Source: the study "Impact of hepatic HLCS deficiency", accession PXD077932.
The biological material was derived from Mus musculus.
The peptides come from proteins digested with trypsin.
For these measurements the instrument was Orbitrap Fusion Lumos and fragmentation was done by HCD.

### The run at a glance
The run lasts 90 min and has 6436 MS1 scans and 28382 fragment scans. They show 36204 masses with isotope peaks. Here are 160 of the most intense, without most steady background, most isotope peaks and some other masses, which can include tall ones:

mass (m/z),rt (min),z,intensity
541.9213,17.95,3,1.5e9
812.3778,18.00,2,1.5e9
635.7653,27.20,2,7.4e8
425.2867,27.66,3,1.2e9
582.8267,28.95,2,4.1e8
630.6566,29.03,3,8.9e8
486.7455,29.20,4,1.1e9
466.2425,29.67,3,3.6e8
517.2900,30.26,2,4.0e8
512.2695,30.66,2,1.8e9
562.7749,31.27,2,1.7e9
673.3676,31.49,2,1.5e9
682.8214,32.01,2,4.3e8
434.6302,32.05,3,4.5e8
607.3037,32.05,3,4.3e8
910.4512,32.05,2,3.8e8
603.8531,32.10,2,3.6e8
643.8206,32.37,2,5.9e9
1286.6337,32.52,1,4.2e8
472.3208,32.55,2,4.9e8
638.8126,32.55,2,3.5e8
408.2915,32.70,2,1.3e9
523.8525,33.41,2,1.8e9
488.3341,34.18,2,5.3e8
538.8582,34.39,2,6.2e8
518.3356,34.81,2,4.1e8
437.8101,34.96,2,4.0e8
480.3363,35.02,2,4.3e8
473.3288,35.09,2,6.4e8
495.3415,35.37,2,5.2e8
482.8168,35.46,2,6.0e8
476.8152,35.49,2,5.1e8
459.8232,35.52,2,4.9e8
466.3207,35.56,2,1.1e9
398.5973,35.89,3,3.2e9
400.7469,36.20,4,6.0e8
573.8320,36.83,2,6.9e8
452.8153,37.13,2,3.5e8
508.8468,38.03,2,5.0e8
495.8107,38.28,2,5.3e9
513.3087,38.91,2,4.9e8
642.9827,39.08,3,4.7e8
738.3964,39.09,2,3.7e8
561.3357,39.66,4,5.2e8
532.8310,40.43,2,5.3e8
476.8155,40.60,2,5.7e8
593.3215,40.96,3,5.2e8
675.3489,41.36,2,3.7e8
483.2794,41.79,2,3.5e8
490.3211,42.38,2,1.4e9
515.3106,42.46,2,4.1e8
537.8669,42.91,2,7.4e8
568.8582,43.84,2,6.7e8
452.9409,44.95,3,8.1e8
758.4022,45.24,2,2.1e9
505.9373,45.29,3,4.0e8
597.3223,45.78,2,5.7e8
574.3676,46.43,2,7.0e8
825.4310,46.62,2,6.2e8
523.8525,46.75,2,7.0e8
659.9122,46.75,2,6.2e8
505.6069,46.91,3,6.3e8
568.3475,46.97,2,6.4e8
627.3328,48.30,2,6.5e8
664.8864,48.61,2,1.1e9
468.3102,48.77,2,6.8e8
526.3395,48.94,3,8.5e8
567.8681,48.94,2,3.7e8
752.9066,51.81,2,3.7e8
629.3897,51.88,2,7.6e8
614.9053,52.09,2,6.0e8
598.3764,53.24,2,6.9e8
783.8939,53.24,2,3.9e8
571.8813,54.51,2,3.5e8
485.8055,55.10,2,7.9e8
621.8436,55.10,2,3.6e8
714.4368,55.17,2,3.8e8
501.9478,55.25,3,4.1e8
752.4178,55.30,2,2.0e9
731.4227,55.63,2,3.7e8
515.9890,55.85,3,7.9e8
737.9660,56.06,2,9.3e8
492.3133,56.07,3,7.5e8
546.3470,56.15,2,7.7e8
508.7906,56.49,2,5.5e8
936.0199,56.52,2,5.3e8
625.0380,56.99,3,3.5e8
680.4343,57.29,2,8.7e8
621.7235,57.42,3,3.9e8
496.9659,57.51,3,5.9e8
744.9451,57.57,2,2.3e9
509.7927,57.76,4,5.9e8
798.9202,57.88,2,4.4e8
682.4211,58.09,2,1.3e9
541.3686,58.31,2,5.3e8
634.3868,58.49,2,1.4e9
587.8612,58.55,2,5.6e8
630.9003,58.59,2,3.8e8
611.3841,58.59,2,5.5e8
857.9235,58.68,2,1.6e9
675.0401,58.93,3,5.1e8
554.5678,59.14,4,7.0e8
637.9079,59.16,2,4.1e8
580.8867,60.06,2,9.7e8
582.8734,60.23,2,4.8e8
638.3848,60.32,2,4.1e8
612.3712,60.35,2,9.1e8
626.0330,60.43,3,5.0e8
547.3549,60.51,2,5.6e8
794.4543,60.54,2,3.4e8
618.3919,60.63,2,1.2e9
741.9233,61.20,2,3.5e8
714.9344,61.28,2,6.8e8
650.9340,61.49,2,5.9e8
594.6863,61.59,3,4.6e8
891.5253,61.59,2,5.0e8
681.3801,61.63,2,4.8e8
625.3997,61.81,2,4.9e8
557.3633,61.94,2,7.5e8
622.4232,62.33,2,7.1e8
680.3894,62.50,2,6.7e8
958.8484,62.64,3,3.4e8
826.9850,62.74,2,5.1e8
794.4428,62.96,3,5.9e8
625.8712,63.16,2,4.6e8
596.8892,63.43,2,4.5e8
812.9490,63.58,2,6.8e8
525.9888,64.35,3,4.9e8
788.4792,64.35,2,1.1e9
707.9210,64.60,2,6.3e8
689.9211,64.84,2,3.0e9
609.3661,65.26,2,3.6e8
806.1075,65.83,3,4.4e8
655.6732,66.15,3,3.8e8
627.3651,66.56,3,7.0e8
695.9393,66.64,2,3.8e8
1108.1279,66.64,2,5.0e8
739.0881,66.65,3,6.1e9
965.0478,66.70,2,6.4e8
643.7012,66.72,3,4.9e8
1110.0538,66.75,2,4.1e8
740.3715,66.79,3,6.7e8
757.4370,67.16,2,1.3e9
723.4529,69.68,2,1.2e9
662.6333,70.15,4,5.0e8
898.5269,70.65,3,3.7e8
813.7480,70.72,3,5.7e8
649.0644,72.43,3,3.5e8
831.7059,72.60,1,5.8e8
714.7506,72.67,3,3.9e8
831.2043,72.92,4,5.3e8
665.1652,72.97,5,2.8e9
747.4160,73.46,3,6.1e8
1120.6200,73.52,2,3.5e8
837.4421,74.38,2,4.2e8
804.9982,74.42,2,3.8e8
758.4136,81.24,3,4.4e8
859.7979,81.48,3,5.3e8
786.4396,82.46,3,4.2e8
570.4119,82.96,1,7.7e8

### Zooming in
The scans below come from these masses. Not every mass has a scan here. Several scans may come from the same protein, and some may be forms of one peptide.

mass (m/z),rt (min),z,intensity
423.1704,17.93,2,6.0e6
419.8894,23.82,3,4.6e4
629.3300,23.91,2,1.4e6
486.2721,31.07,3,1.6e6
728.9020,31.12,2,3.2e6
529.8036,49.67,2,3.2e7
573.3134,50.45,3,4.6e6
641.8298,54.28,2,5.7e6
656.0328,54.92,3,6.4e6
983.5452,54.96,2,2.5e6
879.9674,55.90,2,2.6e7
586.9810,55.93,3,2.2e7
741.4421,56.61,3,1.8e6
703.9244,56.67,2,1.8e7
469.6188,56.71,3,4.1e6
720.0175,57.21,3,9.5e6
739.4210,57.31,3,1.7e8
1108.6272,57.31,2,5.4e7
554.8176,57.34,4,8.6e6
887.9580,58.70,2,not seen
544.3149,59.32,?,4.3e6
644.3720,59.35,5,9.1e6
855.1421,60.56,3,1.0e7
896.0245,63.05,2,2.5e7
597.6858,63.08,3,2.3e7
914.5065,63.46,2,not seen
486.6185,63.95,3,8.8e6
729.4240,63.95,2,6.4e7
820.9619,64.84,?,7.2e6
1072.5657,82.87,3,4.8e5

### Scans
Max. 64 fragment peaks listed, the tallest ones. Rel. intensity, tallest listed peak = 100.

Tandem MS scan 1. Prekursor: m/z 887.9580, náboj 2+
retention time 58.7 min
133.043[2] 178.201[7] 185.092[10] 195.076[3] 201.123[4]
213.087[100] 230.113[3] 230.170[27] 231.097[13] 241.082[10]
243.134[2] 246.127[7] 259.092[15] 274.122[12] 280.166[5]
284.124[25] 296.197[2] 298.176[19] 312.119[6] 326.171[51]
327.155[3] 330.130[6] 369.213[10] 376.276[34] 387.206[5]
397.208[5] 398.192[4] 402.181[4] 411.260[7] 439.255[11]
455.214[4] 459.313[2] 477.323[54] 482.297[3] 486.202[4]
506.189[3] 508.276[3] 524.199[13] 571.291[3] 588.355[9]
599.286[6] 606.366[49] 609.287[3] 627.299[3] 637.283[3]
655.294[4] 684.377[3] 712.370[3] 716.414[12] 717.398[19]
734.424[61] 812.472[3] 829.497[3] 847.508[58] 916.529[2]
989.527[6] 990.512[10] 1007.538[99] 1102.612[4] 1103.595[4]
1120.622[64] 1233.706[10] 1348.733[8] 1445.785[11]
Candidates, best first:
1. EEAPDILC[Carbamidomethyl]LQETK[TMT6plex], probability 0.99
From: DNA repair nuclease/redox regulator APEX1 (Apex1, P28352)
Ion assignments: 133.043 is immonium C(cam) | 185.092 is int(PD-CO) | 213.087 is int(PD) | 230.170 is cleaved tag | 231.097 is a2 | 241.082 is b2-H2O | 246.127 is int(LC[Carbamidomethyl]-CO) | 259.092 is b2 | 274.122 is int(LC[Carbamidomethyl]) | 284.124 is int(APD) | 312.119 is b3-H2O | 326.171 is int(PDI) | 330.130 is b3 | 376.276 is y1 | 387.206 is int(ILC[Carbamidomethyl]) | 397.208 is int(APDI) | 402.181 is int(C[Carbamidomethyl]LQ) | 439.255 is int(PDIL) | 459.313 is y2-H2O | 477.323 is y2 | 524.199 is b5-H2O | 588.355 is y3-H2O | 599.286 is int(PDILC[Carbamidomethyl]) | 606.366 is y3 | 627.299 is a6 | 637.283 is b6-H2O | 655.294 is b6 | 712.370 is int(PDILC[Carbamidomethyl]L) | 716.414 is y4-H2O | 717.398 is y4-NH3 | 734.424 is y4 | 829.497 is y5-H2O | 847.508 is y5 | 989.527 is y6-H2O | 990.512 is y6-NH3 | 1007.538 is y6 | 1102.612 is y7-H2O | 1103.595 is y7-NH3 | 1120.622 is y7 | 1233.706 is y8 | 1348.733 is y9 | 1445.785 is y10

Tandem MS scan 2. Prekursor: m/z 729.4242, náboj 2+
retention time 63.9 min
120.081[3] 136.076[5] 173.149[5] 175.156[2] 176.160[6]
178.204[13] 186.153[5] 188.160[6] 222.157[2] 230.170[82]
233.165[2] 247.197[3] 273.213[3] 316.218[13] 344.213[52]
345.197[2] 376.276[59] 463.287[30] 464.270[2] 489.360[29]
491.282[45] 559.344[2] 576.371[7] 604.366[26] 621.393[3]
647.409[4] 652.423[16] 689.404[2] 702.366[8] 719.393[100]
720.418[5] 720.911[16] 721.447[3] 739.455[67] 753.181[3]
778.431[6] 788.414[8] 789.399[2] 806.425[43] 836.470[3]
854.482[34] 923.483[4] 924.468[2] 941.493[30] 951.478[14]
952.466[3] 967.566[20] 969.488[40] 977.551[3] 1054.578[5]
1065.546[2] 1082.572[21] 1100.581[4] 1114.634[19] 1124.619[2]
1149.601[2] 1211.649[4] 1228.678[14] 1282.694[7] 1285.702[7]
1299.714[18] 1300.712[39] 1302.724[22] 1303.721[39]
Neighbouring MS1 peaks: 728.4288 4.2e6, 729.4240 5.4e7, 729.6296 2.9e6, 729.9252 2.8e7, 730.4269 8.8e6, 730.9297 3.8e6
Candidates, best first:
1. [TMT6plex]-NFLDSYIK[TMT6plex], probability 0.99
From: Retinol dehydrogenase 7 (Rdh7, O88451)
Ion assignments: 120.081 is immonium F | 136.076 is immonium Y | 230.170 is cleaved tag | 316.218 is a1 | 344.213 is b1 | 376.276 is y1 | 463.287 is a2 | 489.360 is y2 | 491.282 is b2 | 576.371 is a3 | 604.366 is b3 | 652.423 is y3 | 702.366 is b4-NH3 | 719.393 is b4 | 720.418 is precursor-H2O 2+ | 720.911 is precursor-NH3 2+ | 721.447 is y4-H2O | 739.455 is y4 | 778.431 is a5 | 788.414 is b5-H2O | 789.399 is b5-NH3 | 806.425 is b5 | 836.470 is y5-H2O | 854.482 is y5 | 941.493 is a6 | 951.478 is b6-H2O | 952.466 is b6-NH3 | 967.566 is y6 | 969.488 is b6 | 1054.578 is a7 | 1065.546 is b7-NH3 | 1082.572 is b7 | 1114.634 is y7

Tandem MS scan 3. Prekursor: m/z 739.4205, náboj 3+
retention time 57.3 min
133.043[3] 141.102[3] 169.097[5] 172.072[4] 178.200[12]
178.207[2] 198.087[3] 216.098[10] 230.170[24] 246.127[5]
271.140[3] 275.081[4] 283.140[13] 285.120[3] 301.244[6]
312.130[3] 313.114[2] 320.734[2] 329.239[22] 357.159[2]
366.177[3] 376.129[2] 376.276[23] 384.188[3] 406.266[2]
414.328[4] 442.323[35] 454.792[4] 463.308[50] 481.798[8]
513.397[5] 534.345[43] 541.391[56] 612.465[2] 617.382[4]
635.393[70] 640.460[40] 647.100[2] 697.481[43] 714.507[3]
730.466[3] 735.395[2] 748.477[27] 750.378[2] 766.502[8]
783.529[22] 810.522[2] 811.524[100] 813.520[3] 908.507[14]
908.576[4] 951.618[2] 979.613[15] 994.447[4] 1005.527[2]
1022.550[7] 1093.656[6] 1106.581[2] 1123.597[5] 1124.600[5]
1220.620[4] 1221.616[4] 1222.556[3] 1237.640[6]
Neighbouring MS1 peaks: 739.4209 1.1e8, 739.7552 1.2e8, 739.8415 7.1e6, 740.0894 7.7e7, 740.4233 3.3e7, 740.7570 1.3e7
Candidates, best first:
1. [TMT6plex]-VIVVGNPANTNC[Carbamidomethyl]LTASK[TMT6plex], probability 0.99
From: Malate dehydrogenase, cytoplasmic (Mdh1, P14152)
Ion assignments: 133.043 is immonium C(cam) | 141.102 is int(PA-CO) | 169.097 is int(PA) | 172.072 is int(GN) | 198.087 is int(NT-H2O) | 216.098 is int(NT) | 230.170 is cleaved tag | 271.140 is int(VGN) | 275.081 is int(NC[Carbamidomethyl]) | 283.140 is int(NPA) | 301.244 is a1 | 329.239 is b1 | 376.129 is int(TNC[Carbamidomethyl]) | 376.276 is y1 | 384.188 is int(PANT) | 414.328 is a2 | 442.323 is b2 | 463.308 is y2 | 513.397 is a3 | 534.345 is y3 | 541.391 is b3 | 612.465 is a4 | 617.382 is y4-H2O | 635.393 is y4 | 640.460 is b4 | 697.481 is b5 | 730.466 is y5-H2O | 748.477 is y5 | 783.529 is a6 | 811.524 is b6 | 908.507 is y6 | 908.576 is b7 | 951.618 is a8 | 979.613 is b8 | 1005.527 is y7-NH3 | 1022.550 is y7 | 1093.656 is b9 | 1106.581 is y8-NH3 | 1123.597 is y8 | 1124.600 is y8 isotope | 1220.620 is y9-NH3 | 1221.616 is y9-NH3 isotope | 1237.640 is y9

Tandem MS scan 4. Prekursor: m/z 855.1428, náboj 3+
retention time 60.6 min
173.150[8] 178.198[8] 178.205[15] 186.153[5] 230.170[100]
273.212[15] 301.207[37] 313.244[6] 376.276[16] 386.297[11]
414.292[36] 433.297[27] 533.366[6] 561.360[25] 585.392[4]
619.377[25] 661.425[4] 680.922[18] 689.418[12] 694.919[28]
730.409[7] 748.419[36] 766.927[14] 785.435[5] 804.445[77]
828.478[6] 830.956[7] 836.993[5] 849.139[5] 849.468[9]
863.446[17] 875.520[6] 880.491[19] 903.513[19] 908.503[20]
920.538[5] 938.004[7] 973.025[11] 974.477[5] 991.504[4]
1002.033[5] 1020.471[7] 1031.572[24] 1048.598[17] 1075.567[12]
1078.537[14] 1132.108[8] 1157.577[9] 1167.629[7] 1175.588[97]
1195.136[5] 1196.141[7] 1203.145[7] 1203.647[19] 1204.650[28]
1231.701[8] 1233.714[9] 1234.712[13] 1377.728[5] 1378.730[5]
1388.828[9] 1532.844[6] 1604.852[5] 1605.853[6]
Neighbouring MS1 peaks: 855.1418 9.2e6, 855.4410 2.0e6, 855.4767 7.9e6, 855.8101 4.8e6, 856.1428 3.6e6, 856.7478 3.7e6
Candidates, best first:
1. [TMT6plex]-ALFQDVQK[TMT6plex]PSQDEWGK[TMT6plex], probability 0.99
From: Ferritin light chain 1 (Ftl1, P29391)
Ion assignments: 230.170 is cleaved tag | 273.212 is a1 | 301.207 is b1 | 376.276 is y1 | 386.297 is a2 | 414.292 is b2 | 433.297 is y2 | 533.366 is a3 | 561.360 is b3 | 585.392 is int(VQK[TMT6plex]) | 619.377 is y3 | 661.425 is a4 | 689.418 is b4 | 694.919 is b8 2+ | 730.409 is y4-H2O | 748.419 is y4 | 766.927 is y9 2+ | 804.445 is b5 | 830.956 is y10 2+ | 849.139 is precursor-H2O 3+ | 849.468 is precursor-NH3 3+ | 863.446 is y5 | 875.520 is a6 | 880.491 is y11 2+ | 903.513 is b6 | 908.503 is b12 2+ | 938.004 is y12 2+ | 973.025 is b13 2+ | 974.477 is y6-NH3 | 991.504 is y6 | 1002.033 is y13 2+ | 1031.572 is b7 | 1075.567 is y14 2+ | 1078.537 is y7 | 1132.108 is y15 2+ | 1157.577 is y8-H2O | 1175.588 is y8 | 1388.828 is b8 | 1532.844 is y9

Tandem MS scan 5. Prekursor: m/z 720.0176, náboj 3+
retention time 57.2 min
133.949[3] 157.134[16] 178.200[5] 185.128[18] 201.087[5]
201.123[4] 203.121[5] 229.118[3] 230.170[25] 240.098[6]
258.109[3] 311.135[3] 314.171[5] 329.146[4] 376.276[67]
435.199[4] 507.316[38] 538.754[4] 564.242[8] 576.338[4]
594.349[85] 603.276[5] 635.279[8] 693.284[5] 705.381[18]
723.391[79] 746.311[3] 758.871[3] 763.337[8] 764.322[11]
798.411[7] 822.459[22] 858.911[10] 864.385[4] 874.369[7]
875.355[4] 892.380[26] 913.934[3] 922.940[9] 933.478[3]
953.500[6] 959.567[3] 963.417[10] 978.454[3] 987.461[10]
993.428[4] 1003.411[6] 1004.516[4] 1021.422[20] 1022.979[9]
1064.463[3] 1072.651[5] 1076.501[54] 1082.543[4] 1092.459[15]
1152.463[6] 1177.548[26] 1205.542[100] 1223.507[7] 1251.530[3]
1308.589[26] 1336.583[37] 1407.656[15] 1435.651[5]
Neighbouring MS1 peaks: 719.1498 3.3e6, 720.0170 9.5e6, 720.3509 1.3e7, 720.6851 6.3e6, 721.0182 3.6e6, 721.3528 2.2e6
Candidates, best first:
1. LAEQAERYDEMVESMK[TMT6plex], probability 0.99
From: 14-3-3 protein epsilon (Ywhae, P62259)
Ion assignments: 157.134 is a2 | 185.128 is b2 | 201.087 is int(AE) | 201.123 is int(VE-CO) | 229.118 is int(VE) | 230.170 is cleaved tag | 240.098 is int(EQ-H2O) | 258.109 is int(EQ) | 311.135 is int(AEQ-H2O) | 314.171 is b3 | 329.146 is int(AEQ) | 376.276 is y1 | 435.199 is int(RYD) | 507.316 is y2 | 538.754 is b9 2+ | 564.242 is int(ERYD) | 576.338 is y3-H2O | 594.349 is y3 | 603.276 is b10 2+ | 705.381 is y4-H2O | 723.391 is y4 | 758.871 is y10 2+ | 798.411 is b7 | 822.459 is y5 | 858.911 is y12 2+ | 913.934 is y13-H2O 2+ | 922.940 is y13 2+ | 953.500 is y6 | 978.454 is y14-H2O 2+ | 987.461 is y14 2+ | 1022.979 is y15 2+ | 1076.501 is b9 | 1082.543 is y7 | 1177.548 is a10 | 1205.542 is b10 | 1308.589 is a11 | 1336.583 is b11 | 1407.656 is a12 | 1435.651 is b12

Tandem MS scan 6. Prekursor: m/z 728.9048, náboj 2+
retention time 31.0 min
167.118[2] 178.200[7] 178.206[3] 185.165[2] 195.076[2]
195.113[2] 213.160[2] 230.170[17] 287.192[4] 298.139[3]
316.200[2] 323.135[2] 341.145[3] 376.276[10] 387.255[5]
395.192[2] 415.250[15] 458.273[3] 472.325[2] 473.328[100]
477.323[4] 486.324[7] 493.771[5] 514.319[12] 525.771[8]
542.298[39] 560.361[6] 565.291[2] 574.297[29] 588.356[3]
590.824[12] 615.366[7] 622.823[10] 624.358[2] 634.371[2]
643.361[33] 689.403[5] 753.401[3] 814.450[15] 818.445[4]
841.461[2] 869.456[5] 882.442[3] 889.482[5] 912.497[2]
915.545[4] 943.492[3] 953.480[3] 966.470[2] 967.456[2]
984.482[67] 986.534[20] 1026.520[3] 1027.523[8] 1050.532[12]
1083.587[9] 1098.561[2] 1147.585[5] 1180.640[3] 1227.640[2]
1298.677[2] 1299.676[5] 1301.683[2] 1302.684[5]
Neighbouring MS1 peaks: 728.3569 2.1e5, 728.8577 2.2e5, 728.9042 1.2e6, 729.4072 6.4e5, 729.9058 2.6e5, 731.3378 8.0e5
Candidates, best first:
1. [TMT6plex]-GQVEPEDPK[TMT6plex], probability 0.99
From: Opioid growth factor receptor (Ogfr, Q99PG2)
Ion assignments: 230.170 is cleaved tag | 287.192 is b1 | 376.276 is y1 | 387.255 is a2 | 415.250 is b2 | 473.328 is y2 | 486.324 is a3 | 514.319 is b3 | 588.356 is y3 | 615.366 is a4 | 643.361 is b4 | 814.450 is y5 | 841.461 is a6 | 869.456 is b6 | 943.492 is y6 | 966.470 is b7-H2O | 967.456 is b7-NH3 | 984.482 is b7

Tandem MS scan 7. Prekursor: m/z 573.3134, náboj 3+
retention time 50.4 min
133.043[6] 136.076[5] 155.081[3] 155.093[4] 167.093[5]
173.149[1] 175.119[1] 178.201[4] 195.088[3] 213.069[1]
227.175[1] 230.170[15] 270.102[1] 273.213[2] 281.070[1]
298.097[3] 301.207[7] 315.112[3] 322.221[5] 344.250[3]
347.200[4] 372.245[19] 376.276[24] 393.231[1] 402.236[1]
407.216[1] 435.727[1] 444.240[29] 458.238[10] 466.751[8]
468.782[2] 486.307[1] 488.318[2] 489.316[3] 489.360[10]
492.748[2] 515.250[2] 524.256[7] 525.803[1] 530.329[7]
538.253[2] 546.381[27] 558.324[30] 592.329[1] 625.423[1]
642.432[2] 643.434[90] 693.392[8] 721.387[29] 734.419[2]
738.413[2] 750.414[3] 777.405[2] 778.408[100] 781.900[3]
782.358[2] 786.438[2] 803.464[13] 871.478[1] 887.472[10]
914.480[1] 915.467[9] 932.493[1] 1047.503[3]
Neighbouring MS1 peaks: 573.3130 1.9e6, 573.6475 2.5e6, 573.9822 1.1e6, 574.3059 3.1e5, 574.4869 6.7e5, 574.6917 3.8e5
Candidates, best first:
1. [TMT6plex]-AAWYGHC[Carbamidomethyl]PGLK[TMT6plex], probability 0.99
From: Pyruvate dehydrogenase E1 component subunit beta, mitochondrial (Pdhb, Q9D051)
Ion assignments: 133.043 is immonium C(cam) | 136.076 is immonium Y | 155.081 is int(PG) | 167.093 is int(GH-CO) | 195.088 is int(GH) | 230.170 is cleaved tag | 270.102 is int(HC[Carbamidomethyl]-CO) | 273.213 is a1 | 298.097 is int(HC[Carbamidomethyl]) | 301.207 is b1 | 315.112 is int(C[Carbamidomethyl]PG) | 322.221 is y4 2+ | 344.250 is a2 | 372.245 is b2 | 376.276 is y1 | 402.236 is y5 2+ | 458.238 is b6 2+ | 489.360 is y2 | 530.329 is a3 | 538.253 is b7 2+ | 546.381 is y3 | 558.324 is b3 | 625.423 is y4-H2O | 643.434 is y4 | 693.392 is a4 | 721.387 is b4 | 750.414 is a5 | 778.408 is b5 | 786.438 is y5-NH3 | 803.464 is y5 | 887.472 is a6 | 915.467 is b6

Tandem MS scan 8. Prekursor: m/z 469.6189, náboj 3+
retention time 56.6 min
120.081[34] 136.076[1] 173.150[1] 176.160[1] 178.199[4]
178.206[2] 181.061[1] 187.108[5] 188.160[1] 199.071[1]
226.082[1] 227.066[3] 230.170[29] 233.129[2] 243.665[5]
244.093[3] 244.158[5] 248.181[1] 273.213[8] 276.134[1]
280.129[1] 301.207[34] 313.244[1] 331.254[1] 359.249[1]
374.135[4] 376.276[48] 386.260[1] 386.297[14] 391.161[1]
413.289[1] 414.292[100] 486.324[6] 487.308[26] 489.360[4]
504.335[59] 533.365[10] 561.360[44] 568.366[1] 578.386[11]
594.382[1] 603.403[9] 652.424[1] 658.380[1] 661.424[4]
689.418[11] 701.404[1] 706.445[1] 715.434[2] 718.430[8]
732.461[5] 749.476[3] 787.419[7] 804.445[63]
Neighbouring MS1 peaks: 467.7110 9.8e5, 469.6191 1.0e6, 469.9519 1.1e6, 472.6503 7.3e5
Compared with scan 4, this peptide measures about 1156.57 Da lighter. Recurring here: that scan's b1, b2, b3, b4, b5 and y1.
Candidates, best first:
1. [TMT6plex]-ALFQDVQK[TMT6plex], probability 0.99
From: Ferritin light chain 1 (Ftl1, P29391)
Ion assignments: 120.081 is immonium F | 230.170 is cleaved tag | 244.093 is int(QD) | 244.158 is y2-NH3 2+ | 273.213 is a1 | 276.134 is int(FQ) | 301.207 is b1 | 359.249 is y1-NH3 | 376.276 is y1 | 386.297 is a2 | 391.161 is int(FQD) | 414.292 is b2 | 486.324 is y2-H2O | 487.308 is y2-NH3 | 504.335 is y2 | 533.365 is a3 | 561.360 is b3 | 603.403 is y3 | 661.424 is a4 | 689.418 is b4 | 701.404 is y4-NH3 | 718.430 is y4 | 787.419 is b5-NH3 | 804.445 is b5

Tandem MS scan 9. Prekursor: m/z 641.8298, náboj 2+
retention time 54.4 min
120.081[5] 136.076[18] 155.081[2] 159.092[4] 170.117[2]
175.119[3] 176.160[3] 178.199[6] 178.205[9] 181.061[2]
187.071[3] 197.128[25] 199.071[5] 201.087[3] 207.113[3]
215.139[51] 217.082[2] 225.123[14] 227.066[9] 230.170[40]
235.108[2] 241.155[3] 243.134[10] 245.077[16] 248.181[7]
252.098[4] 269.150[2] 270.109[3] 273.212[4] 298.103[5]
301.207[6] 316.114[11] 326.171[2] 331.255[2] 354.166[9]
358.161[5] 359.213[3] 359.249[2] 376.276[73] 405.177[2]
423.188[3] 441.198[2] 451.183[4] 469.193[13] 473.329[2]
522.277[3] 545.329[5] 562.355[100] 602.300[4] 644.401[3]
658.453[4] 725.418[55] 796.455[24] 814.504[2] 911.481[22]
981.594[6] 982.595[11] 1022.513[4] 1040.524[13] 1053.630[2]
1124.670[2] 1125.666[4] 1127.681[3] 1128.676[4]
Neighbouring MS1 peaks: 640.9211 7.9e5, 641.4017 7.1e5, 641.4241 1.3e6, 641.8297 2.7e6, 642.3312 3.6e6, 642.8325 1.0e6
Candidates, best first:
1. ELEDAYWK[TMT6plex], probability 0.99
From: Coiled-coil domain-containing protein 124 (Ccdc124, Q9D8X2)
Ion assignments: 136.076 is immonium Y | 159.092 is immonium W | 187.071 is int(DA) | 207.113 is int(AY-CO) | 215.139 is a2 | 217.082 is int(ED-CO) | 225.123 is b2-H2O | 227.066 is int(ED-H2O) | 230.170 is cleaved tag | 235.108 is int(AY) | 243.134 is b2 | 245.077 is int(ED) | 298.103 is int(EDA-H2O) | 316.114 is int(EDA) | 354.166 is b3-H2O | 358.161 is int(LED) | 359.249 is y1-NH3 | 376.276 is y1 | 469.193 is b4-H2O | 545.329 is y2-NH3 | 562.355 is y2 | 725.418 is y3 | 796.455 is y4 | 911.481 is y5 | 1022.513 is y6-H2O | 1040.524 is y6

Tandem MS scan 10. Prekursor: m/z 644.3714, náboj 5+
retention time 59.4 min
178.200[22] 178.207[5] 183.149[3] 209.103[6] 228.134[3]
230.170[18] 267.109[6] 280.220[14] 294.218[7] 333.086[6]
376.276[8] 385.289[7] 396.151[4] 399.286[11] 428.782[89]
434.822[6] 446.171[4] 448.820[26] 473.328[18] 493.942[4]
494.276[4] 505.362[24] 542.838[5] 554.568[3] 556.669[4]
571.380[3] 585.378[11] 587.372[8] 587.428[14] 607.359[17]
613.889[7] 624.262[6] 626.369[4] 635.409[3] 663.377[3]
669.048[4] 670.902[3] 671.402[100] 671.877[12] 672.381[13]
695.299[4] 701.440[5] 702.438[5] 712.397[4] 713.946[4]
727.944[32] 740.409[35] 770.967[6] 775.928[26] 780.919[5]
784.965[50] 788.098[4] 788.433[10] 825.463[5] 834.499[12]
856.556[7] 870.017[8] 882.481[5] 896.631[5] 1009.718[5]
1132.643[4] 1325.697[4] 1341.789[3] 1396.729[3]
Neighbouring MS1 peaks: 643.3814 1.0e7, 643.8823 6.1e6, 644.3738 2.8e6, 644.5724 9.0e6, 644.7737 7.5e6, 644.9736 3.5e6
Candidates, best first:
1. [TMT6plex]-K[TMT6plex]PLVLC[Carbamidomethyl]GDLNVAHEEIDLRNPK[TMT6plex], probability 0.99
From: DNA repair nuclease/redox regulator APEX1 (Apex1, P28352)
Ion assignments: 209.103 is int(AH) | 228.134 is int(LN) | 230.170 is cleaved tag | 267.109 is int(HE) | 294.218 is b1 2+ | 333.086 is int(C[Carbamidomethyl]GD) | 376.276 is y1 | 396.151 is int(HEE) | 399.286 is b3 2+ | 428.782 is y5 2+ | 446.171 is int(LC[Carbamidomethyl]GD) | 448.820 is b4 2+ | 473.328 is y2 | 493.942 is y10 3+ | 494.276 is y10 3+ isotope | 505.362 is b5 2+ | 542.838 is y7 2+ | 585.378 is b6 2+ | 587.372 is y3 | 587.428 is b1 | 607.359 is y8 2+ | 613.889 is b7 2+ | 669.048 is b14 3+ | 671.402 is b8 2+ | 671.877 is y9 2+ | 672.381 is y9 2+ isotope | 727.944 is b9 2+ | 740.409 is y10 2+ | 775.928 is y11 2+ | 784.965 is b10 2+ | 788.098 is b17 3+ | 788.433 is b17 3+ isotope | 825.463 is y12 2+ | 834.499 is b11 2+ | 856.556 is y5 | 870.017 is b12 2+ | 882.481 is y13 2+ | 896.631 is b4 | 1009.718 is b5 | 1341.789 is b8

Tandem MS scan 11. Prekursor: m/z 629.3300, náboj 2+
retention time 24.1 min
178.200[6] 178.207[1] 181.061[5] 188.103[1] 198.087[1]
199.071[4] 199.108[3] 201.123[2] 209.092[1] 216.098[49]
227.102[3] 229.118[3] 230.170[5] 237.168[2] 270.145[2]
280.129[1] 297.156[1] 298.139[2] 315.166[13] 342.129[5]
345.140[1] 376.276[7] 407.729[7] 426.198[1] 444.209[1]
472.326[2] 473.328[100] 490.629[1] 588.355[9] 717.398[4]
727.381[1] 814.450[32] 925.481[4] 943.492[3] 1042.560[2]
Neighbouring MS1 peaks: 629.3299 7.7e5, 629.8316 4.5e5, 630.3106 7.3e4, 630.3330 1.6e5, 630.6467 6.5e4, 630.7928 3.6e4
Candidates, best first:
1. SQVEPEDPK[TMT6plex], probability 0.99
From: Opioid growth factor receptor (Ogfr, Q99PG2)
Ion assignments: 188.103 is a2 | 198.087 is b2-H2O | 199.071 is b2-NH3 | 199.108 is int(EP-CO) | 201.123 is int(VE-CO) | 209.092 is int(EP-H2O) | 216.098 is b2 | 227.102 is int(EP) | 229.118 is int(VE) | 230.170 is cleaved tag | 297.156 is b3-H2O | 298.139 is b3-NH3 | 315.166 is b3 | 342.129 is int(PED) | 376.276 is y1 | 407.729 is y5 2+ | 426.198 is b4-H2O | 444.209 is b4 | 473.328 is y2 | 588.355 is y3 | 717.398 is y4 | 814.450 is y5 | 925.481 is y6-H2O | 943.492 is y6 | 1042.560 is y7

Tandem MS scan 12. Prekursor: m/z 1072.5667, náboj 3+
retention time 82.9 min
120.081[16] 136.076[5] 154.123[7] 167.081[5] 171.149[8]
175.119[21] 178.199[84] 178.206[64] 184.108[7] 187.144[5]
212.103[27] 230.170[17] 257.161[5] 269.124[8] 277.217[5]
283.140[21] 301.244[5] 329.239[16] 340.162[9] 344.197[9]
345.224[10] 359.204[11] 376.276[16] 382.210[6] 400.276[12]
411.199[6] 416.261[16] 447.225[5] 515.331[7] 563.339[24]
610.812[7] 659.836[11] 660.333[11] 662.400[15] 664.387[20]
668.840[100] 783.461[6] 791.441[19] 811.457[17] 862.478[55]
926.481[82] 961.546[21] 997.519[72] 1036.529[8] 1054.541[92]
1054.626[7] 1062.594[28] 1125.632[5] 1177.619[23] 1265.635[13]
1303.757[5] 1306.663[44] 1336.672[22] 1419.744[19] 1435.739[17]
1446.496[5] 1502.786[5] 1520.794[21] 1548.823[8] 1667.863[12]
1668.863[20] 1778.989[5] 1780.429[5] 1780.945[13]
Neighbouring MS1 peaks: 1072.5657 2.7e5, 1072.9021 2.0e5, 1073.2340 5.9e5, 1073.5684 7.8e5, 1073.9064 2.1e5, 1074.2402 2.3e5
Candidates, best first:
1. [TMT6plex]-VAYTFDAGPNAVIFTLEDTVAEFVAAVR, probability 0.99
From: Diphosphomevalonate decarboxylase (Mvd, Q99JF5)
Ion assignments: 120.081 is immonium F | 136.076 is immonium Y | 175.119 is y1 | 184.108 is int(PN-CO) | 212.103 is int(PN) | 230.170 is cleaved tag | 257.161 is y2-NH3 | 269.124 is int(GPN) | 283.140 is int(PNA) | 301.244 is a1 | 329.239 is b1 | 340.162 is int(AGPN) | 345.224 is y3 | 382.210 is int(PNAV) | 400.276 is b2 | 416.261 is y4 | 447.225 is int(VAEF) | 515.331 is y5 | 563.339 is b3 | 662.400 is y6 | 664.387 is b4 | 783.461 is a5 | 791.441 is y7 | 811.457 is b5 | 862.478 is y8 | 926.481 is b6 | 961.546 is y9 | 997.519 is b7 | 1036.529 is b8-H2O | 1054.541 is b8 | 1062.594 is y10 | 1177.619 is y11 | 1265.635 is b10 | 1306.663 is y12 | 1336.672 is b11 | 1419.744 is y13 | 1435.739 is b12 | 1502.786 is y14-H2O | 1520.794 is y14 | 1548.823 is b13 | 1667.863 is y15 | 1668.863 is y15 isotope | 1780.945 is y16

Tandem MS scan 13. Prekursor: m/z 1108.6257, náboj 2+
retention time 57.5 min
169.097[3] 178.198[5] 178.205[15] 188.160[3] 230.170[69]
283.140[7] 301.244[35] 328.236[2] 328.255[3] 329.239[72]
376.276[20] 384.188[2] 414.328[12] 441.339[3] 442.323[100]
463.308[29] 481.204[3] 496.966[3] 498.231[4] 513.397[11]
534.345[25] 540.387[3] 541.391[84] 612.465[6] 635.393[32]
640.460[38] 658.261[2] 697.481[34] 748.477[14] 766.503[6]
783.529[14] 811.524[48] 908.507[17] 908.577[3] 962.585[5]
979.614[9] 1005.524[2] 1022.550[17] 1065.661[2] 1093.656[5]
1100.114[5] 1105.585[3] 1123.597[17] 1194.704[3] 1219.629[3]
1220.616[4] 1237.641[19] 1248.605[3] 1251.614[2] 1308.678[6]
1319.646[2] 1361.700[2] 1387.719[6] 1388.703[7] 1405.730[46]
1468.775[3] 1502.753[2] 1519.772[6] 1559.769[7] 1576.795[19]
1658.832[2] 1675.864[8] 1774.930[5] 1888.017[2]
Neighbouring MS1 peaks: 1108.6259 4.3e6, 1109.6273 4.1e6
The same neutral mass as scan 3, in a different charge state and at about the same time. The peaks in common include scan 3's y2, y3, y4, y5, y6, y7, y8 and y9.
Candidates, best first:
1. [TMT6plex]-VIVVGNPANTNC[Carbamidomethyl]LTASK[TMT6plex], probability 0.99
From: Malate dehydrogenase, cytoplasmic (Mdh1, P14152)
Ion assignments: 169.097 is int(PA) | 230.170 is cleaved tag | 283.140 is int(NPA) | 301.244 is a1 | 329.239 is b1 | 376.276 is y1 | 384.188 is int(PANT) | 414.328 is a2 | 442.323 is b2 | 463.308 is y2 | 498.231 is int(PANTN) | 513.397 is a3 | 534.345 is y3 | 541.391 is b3 | 612.465 is a4 | 635.393 is y4 | 640.460 is b4 | 658.261 is int(PANTNC[Carbamidomethyl]) | 697.481 is b5 | 748.477 is y5 | 783.529 is a6 | 811.524 is b6 | 908.507 is y6 | 908.577 is b7 | 962.585 is b8-NH3 | 979.614 is b8 | 1005.524 is y7-NH3 | 1022.550 is y7 | 1065.661 is a9 | 1093.656 is b9 | 1100.114 is precursor-NH3 2+ | 1105.585 is y8-H2O | 1123.597 is y8 | 1194.704 is b10 | 1219.629 is y9-H2O | 1220.616 is y9-NH3 | 1237.641 is y9 | 1308.678 is y10 | 1387.719 is y11-H2O | 1388.703 is y11-NH3 | 1405.730 is y11 | 1468.775 is b12 | 1502.753 is y12-NH3 | 1519.772 is y12 | 1559.769 is y13-NH3 | 1576.795 is y13 | 1658.832 is y14-NH3 | 1675.864 is y14 | 1774.930 is y15 | 1888.017 is y16

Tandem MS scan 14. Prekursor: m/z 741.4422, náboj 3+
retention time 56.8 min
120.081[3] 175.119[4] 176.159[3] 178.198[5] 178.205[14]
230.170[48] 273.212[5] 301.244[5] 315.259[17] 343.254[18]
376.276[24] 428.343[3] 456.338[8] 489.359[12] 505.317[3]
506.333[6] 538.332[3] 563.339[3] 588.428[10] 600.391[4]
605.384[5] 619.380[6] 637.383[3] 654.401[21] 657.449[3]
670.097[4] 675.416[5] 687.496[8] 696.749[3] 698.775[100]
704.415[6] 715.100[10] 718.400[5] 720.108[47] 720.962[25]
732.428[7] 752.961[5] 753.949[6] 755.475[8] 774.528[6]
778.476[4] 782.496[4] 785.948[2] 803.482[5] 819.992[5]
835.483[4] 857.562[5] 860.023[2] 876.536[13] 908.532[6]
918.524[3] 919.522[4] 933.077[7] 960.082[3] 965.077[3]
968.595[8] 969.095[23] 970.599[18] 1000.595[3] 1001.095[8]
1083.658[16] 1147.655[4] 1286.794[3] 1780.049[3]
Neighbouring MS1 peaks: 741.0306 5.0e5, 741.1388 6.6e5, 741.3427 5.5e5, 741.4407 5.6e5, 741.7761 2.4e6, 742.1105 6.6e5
Candidates, best first:
1. [TMT6plex]-ILM[Oxidation]DK[TMT6plex]PEM[Oxidation]SVVLK[TMT6plex], probability 0.99
From: Puromycin-sensitive aminopeptidase (Npepps, Q11011)
Ion assignments: 230.170 is cleaved tag | 315.259 is a1 | 343.254 is b1 | 376.276 is y1 | 428.343 is a2 | 456.338 is b2 | 489.359 is y2 | 538.332 is b5 2+ | 588.428 is y3 | 654.401 is b4-CH4SO | 687.496 is y4 | 718.400 is b4 | 720.108 is precursor-CH4SO 3+ | 720.962 is y9-CH4SO 2+ | 752.961 is y9 2+ | 774.528 is y5 | 857.562 is y6-CH4SO | 1083.658 is y8-CH4SO | 1147.655 is y8

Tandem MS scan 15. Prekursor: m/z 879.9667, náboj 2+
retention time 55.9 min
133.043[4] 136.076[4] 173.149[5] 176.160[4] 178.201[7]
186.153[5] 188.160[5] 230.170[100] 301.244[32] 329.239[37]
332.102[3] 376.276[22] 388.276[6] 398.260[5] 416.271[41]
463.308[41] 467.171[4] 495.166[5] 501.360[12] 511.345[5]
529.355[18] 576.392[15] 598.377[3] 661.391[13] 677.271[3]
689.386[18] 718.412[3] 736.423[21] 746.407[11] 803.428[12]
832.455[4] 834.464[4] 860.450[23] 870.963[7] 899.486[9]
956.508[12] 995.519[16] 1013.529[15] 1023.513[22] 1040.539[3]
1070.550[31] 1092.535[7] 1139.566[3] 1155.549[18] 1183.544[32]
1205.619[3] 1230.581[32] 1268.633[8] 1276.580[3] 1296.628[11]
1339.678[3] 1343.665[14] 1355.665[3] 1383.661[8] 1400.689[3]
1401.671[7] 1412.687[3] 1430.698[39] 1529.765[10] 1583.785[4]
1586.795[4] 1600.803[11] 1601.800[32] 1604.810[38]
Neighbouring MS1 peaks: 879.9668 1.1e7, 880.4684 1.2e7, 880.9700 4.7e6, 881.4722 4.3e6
Candidates, best first:
1. [TMT6plex]-VSLC[Carbamidomethyl]GGGYC[Carbamidomethyl]ISK[TMT6plex], probability 0.99
From: Retinol dehydrogenase 7 (Rdh7, O88451)
Ion assignments: 133.043 is immonium C(cam) | 136.076 is immonium Y | 230.170 is cleaved tag | 301.244 is a1 | 329.239 is b1 | 332.102 is int(C[Carbamidomethyl]GGG) | 376.276 is y1 | 388.276 is a2 | 398.260 is b2-H2O | 416.271 is b2 | 463.308 is y2 | 501.360 is a3 | 511.345 is b3-H2O | 529.355 is b3 | 576.392 is y3 | 661.391 is a4 | 689.386 is b4 | 718.412 is y4-H2O | 736.423 is y4 | 746.407 is b5 | 803.428 is b6 | 832.455 is a7 | 860.450 is b7 | 870.963 is precursor-H2O 2+ | 899.486 is y5 | 956.508 is y6 | 995.519 is y7-H2O | 1013.529 is y7 | 1023.513 is b8 | 1070.550 is y8 | 1155.549 is a9 | 1183.544 is b9 | 1230.581 is y9 | 1268.633 is a10 | 1296.628 is b10 | 1343.665 is y10 | 1355.665 is a11 | 1383.661 is b11 | 1412.687 is y11-H2O | 1430.698 is y11

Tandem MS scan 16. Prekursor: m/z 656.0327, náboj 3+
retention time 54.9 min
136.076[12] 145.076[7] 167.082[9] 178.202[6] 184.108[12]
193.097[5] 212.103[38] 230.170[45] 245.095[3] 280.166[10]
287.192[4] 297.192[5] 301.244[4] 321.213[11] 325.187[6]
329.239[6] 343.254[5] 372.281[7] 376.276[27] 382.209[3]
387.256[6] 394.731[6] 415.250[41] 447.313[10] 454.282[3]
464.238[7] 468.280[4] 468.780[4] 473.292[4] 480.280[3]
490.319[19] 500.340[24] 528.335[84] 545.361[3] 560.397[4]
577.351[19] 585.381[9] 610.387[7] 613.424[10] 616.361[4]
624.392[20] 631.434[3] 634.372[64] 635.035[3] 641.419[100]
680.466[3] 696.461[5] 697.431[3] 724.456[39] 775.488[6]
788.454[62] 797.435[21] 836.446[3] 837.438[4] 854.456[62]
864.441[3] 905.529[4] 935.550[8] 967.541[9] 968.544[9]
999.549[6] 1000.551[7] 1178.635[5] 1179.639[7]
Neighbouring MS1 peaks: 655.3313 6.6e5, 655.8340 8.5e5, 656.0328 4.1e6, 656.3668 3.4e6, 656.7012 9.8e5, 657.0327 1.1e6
Candidates, best first:
1. [TMT6plex]-GQILM[Oxidation]PNIGYGSNK[TMT6plex], probability 0.99
From: Large ribosomal subunit protein eL32 (Rpl32, P62911)
Ion assignments: 136.076 is immonium Y | 184.108 is int(PN-CO) | 212.103 is int(PN) | 230.170 is cleaved tag | 245.095 is int(M[Oxidation]P) | 287.192 is b1 | 325.187 is int(PNI) | 376.276 is y1 | 382.209 is int(PNIG) | 387.256 is a2 | 415.250 is b2 | 473.292 is y2-NH3 | 490.319 is y2 | 500.340 is a3 | 528.335 is b3 | 577.351 is y3 | 613.424 is a4 | 616.361 is y4-H2O | 624.392 is b4-NH3 | 634.372 is y4 | 641.419 is b4 | 724.456 is b5-CH4SO | 788.454 is b5 | 797.435 is y5 | 836.446 is y6-H2O | 837.438 is y6-NH3 | 854.456 is y6 | 935.550 is b7-CH4SO | 967.541 is y7 | 968.544 is y7 isotope | 999.549 is b7 | 1000.551 is b7 isotope | 1178.635 is y9

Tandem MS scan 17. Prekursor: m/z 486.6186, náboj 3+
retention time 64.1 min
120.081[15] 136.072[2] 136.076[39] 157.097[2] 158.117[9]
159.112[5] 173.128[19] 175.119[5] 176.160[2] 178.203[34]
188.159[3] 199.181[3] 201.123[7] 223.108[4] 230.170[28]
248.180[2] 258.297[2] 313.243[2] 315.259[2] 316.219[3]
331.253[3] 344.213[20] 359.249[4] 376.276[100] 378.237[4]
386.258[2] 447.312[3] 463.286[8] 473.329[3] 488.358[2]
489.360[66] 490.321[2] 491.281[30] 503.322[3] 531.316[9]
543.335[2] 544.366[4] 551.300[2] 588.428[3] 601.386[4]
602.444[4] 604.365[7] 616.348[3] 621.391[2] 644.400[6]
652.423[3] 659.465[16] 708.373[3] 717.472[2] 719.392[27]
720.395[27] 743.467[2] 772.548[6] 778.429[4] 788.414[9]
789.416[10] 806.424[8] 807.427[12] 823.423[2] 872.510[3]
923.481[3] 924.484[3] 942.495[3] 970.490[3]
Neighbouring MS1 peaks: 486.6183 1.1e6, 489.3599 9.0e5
Same neutral mass as scan 2, in a different charge state and at about the same time. The peaks in common include scan 2's b1, b2, b3, b4, b5, y1, y2 and y3.
Candidates, best first:
1. [TMT6plex]-NFLDSYIK[TMT6plex], probability 0.99
From: Retinol dehydrogenase 7 (Rdh7, O88451)
Ion assignments: 120.081 is immonium F | 136.076 is immonium Y | 230.170 is cleaved tag | 316.219 is a1 | 344.213 is b1 | 359.249 is y1-NH3 | 376.276 is y1 | 463.286 is a2 | 489.360 is y2 | 491.281 is b2 | 604.365 is b3 | 652.423 is y3 | 719.392 is b4 | 778.429 is a5 | 788.414 is b5-H2O | 806.424 is b5

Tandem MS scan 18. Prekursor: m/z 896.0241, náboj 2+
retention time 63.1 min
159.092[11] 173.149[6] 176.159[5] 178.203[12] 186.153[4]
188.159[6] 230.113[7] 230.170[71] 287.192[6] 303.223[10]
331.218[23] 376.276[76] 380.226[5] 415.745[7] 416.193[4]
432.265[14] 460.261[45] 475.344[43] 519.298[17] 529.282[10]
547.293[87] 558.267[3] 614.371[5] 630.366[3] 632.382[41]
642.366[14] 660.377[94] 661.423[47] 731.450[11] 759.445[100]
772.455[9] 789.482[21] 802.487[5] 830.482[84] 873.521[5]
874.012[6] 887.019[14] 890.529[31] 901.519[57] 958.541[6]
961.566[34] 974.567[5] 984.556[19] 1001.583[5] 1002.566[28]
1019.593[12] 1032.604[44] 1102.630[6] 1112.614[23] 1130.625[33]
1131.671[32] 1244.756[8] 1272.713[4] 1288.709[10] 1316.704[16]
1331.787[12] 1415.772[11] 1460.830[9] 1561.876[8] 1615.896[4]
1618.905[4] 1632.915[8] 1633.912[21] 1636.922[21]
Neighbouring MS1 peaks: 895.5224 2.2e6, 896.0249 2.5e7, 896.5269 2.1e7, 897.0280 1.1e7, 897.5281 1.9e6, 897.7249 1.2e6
Candidates, best first:
1. [TMT6plex]-TESIVAATQWVK[TMT6plex], probability 0.99
From: Retinol dehydrogenase 7 (Rdh7, O88451) (or a close relative)
Ion assignments: 159.092 is immonium W | 230.113 is int(TQ) | 230.170 is cleaved tag | 303.223 is a1 | 331.218 is b1 | 376.276 is y1 | 416.193 is int(TQW) | 432.265 is a2 | 460.261 is b2 | 475.344 is y2 | 519.298 is a3 | 529.282 is b3-H2O | 547.293 is b3 | 614.371 is y9-NH3 2+ | 632.382 is a4 | 642.366 is b4-H2O | 660.377 is b4 | 661.423 is y3 | 731.450 is a5 | 759.445 is b5 | 772.455 is y4-NH3 | 789.482 is y4 | 802.487 is a6 | 830.482 is b6 | 873.521 is a7 | 887.019 is precursor-H2O 2+ | 890.529 is y5 | 901.519 is b7 | 961.566 is y6 | 974.567 is a8 | 984.556 is b8-H2O | 1002.566 is b8 | 1032.604 is y7 | 1102.630 is a9 | 1112.614 is b9-H2O | 1130.625 is b9 | 1131.671 is y8 | 1244.756 is y9 | 1288.709 is a10 | 1316.704 is b10 | 1331.787 is y10 | 1415.772 is b11 | 1460.830 is y11

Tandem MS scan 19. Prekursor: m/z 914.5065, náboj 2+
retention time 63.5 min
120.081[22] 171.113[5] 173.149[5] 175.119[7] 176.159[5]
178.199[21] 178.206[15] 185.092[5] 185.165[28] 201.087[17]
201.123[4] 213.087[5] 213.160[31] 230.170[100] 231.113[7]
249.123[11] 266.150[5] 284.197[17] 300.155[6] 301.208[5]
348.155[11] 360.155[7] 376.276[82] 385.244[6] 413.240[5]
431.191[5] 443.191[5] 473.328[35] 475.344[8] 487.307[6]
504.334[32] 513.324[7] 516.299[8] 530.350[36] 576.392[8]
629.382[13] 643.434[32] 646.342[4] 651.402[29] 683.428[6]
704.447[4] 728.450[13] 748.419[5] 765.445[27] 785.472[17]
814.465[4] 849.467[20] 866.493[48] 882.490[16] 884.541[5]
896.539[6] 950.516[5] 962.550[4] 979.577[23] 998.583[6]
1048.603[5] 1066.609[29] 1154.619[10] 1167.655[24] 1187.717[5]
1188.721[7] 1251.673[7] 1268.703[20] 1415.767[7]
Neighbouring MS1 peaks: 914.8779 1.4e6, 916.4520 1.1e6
Candidates, best first:
1. LVAEFTTSLTNFQK[TMT6plex], probability 0.99
From: Syntaxin-7 (Stx7, O70439)
Ion assignments: 120.081 is immonium F | 171.113 is int(VA) | 185.165 is a2 | 201.087 is int(AE) | 201.123 is int(SL) | 213.160 is b2 | 230.170 is cleaved tag | 231.113 is int(FT-H2O) | 249.123 is int(FT) | 284.197 is b3 | 300.155 is int(VAE) | 348.155 is int(AEF) | 376.276 is y1 | 385.244 is a4 | 413.240 is b4 | 487.307 is y2-NH3 | 504.334 is y2 | 651.402 is y3 | 748.419 is y4-NH3 | 765.445 is y4 | 849.467 is y5-NH3 | 866.493 is y5 | 962.550 is y6-NH3 | 979.577 is y6 | 1048.603 is y7-H2O | 1066.609 is y7 | 1167.655 is y8 | 1251.673 is y9-NH3 | 1268.703 is y9 | 1415.767 is y10

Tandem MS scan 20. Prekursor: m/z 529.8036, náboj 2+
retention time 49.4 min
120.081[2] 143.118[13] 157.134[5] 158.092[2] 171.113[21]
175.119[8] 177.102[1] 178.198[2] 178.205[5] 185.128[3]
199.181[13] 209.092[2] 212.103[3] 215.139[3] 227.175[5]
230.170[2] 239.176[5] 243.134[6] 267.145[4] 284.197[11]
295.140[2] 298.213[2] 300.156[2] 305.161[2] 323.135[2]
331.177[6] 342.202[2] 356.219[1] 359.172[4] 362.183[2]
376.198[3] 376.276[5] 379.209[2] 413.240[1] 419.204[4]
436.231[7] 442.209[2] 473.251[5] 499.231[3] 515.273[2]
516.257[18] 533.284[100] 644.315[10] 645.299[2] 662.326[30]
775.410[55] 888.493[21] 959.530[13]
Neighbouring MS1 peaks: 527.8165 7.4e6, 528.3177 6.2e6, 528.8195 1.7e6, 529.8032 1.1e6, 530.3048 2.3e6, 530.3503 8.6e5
Candidates, best first:
1. VAIIEPGGFR, probability 0.99
From: Retinol dehydrogenase 7 (Rdh7, O88451)
Ion assignments: 120.081 is immonium F | 143.118 is a2 | 157.134 is int(AI-CO) | 158.092 is y1-NH3 | 171.113 is b2 | 175.119 is y1 | 185.128 is int(AI) | 199.181 is int(II-CO) | 212.103 is int(PGG) | 215.139 is int(IE-CO) | 227.175 is int(II) | 243.134 is int(IE) | 267.145 is y5 2+ | 284.197 is b3 | 298.213 is int(AII) | 305.161 is y2-NH3 | 356.219 is int(IIE) | 359.172 is int(PGGF) | 362.183 is y3-NH3 | 379.209 is y3 | 419.204 is y4-NH3 | 436.231 is y4 | 516.257 is y5-NH3 | 533.284 is y5 | 644.315 is y6-H2O | 645.299 is y6-NH3 | 662.326 is y6 | 775.410 is y7 | 888.493 is y8 | 959.530 is y9

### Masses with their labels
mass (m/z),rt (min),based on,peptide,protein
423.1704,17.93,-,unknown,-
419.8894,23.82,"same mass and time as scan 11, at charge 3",SQVEPEDPK[TMT6plex],Ogfr
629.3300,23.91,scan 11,SQVEPEDPK[TMT6plex],Ogfr
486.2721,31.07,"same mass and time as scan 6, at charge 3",[TMT6plex]-GQVEPEDPK[TMT6plex],Ogfr
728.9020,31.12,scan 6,[TMT6plex]-GQVEPEDPK[TMT6plex],Ogfr
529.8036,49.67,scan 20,VAIIEPGGFR,Rdh7
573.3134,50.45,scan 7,[TMT6plex]-AAWYGHC[Carbamidomethyl]PGLK[TMT6plex],Pdhb
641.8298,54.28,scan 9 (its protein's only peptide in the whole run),ELEDAYWK[TMT6plex],Ccdc124 (rests on one peptide)
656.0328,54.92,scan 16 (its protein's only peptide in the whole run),[TMT6plex]-GQILM[Oxidation]PNIGYGSNK[TMT6plex],Rpl32 (rests on one peptide)
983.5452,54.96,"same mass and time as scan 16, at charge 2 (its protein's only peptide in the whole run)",[TMT6plex]-GQILM[Oxidation]PNIGYGSNK[TMT6plex],Rpl32 (rests on one peptide)
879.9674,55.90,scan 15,[TMT6plex]-VSLC[Carbamidomethyl]GGGYC[Carbamidomethyl]ISK[TMT6plex],Rdh7
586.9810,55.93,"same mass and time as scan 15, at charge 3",[TMT6plex]-VSLC[Carbamidomethyl]GGGYC[Carbamidomethyl]ISK[TMT6plex],Rdh7
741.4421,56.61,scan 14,[TMT6plex]-ILM[Oxidation]DK[TMT6plex]PEM[Oxidation]SVVLK[TMT6plex],Npepps
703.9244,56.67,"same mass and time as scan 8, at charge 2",[TMT6plex]-ALFQDVQK[TMT6plex],Ftl1
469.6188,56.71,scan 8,[TMT6plex]-ALFQDVQK[TMT6plex],Ftl1
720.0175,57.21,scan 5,LAEQAERYDEMVESMK[TMT6plex],Ywhae
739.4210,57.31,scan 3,[TMT6plex]-VIVVGNPANTNC[Carbamidomethyl]LTASK[TMT6plex],Mdh1
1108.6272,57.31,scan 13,[TMT6plex]-VIVVGNPANTNC[Carbamidomethyl]LTASK[TMT6plex],Mdh1
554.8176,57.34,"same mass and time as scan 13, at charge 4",[TMT6plex]-VIVVGNPANTNC[Carbamidomethyl]LTASK[TMT6plex],Mdh1
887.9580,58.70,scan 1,EEAPDILC[Carbamidomethyl]LQETK[TMT6plex],Apex1
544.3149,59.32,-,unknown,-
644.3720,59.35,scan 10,[TMT6plex]-K[TMT6plex]PLVLC[Carbamidomethyl]GDLNVAHEEIDLRNPK[TMT6plex],Apex1
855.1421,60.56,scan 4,[TMT6plex]-ALFQDVQK[TMT6plex]PSQDEWGK[TMT6plex],Ftl1
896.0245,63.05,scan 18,[TMT6plex]-TESIVAATQWVK[TMT6plex],Rdh7 (or a close relative)
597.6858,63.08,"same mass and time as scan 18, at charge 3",[TMT6plex]-TESIVAATQWVK[TMT6plex],Rdh7 (or a close relative)
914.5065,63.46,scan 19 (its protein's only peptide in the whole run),LVAEFTTSLTNFQK[TMT6plex],Stx7 (rests on one peptide)
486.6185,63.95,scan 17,[TMT6plex]-NFLDSYIK[TMT6plex],Rdh7
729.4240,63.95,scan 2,[TMT6plex]-NFLDSYIK[TMT6plex],Rdh7
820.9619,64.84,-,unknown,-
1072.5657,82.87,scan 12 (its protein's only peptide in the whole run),[TMT6plex]-VAYTFDAGPNAVIFTLEDTVAEFVAAVR,Mvd (rests on one peptide)

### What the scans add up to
- Scans 1 and 10: 2 peptides of DNA repair nuclease/redox regulator APEX1 (Apex1, P28352). These scans cover residues 85-97 and 202-223 of its 317 residues.
- Scans 2, 15, 17, 18 and 20: 4 peptides of Retinol dehydrogenase 7 (Rdh7, O88451). These scans cover residues 87-98, 168-179, 200-209 and 240-247 of its 316 residues. 1 of the peptides could also come from a close relative.
- Scans 4 and 8: 2 peptides of Ferritin light chain 1 (Ftl1, P29391). These scans cover residues 77-92 of its 183 residues.
- Scans 6 and 11: 2 peptides of Opioid growth factor receptor (Ogfr, Q99PG2). These scans cover residues 509-517 and 554-562 of its 633 residues.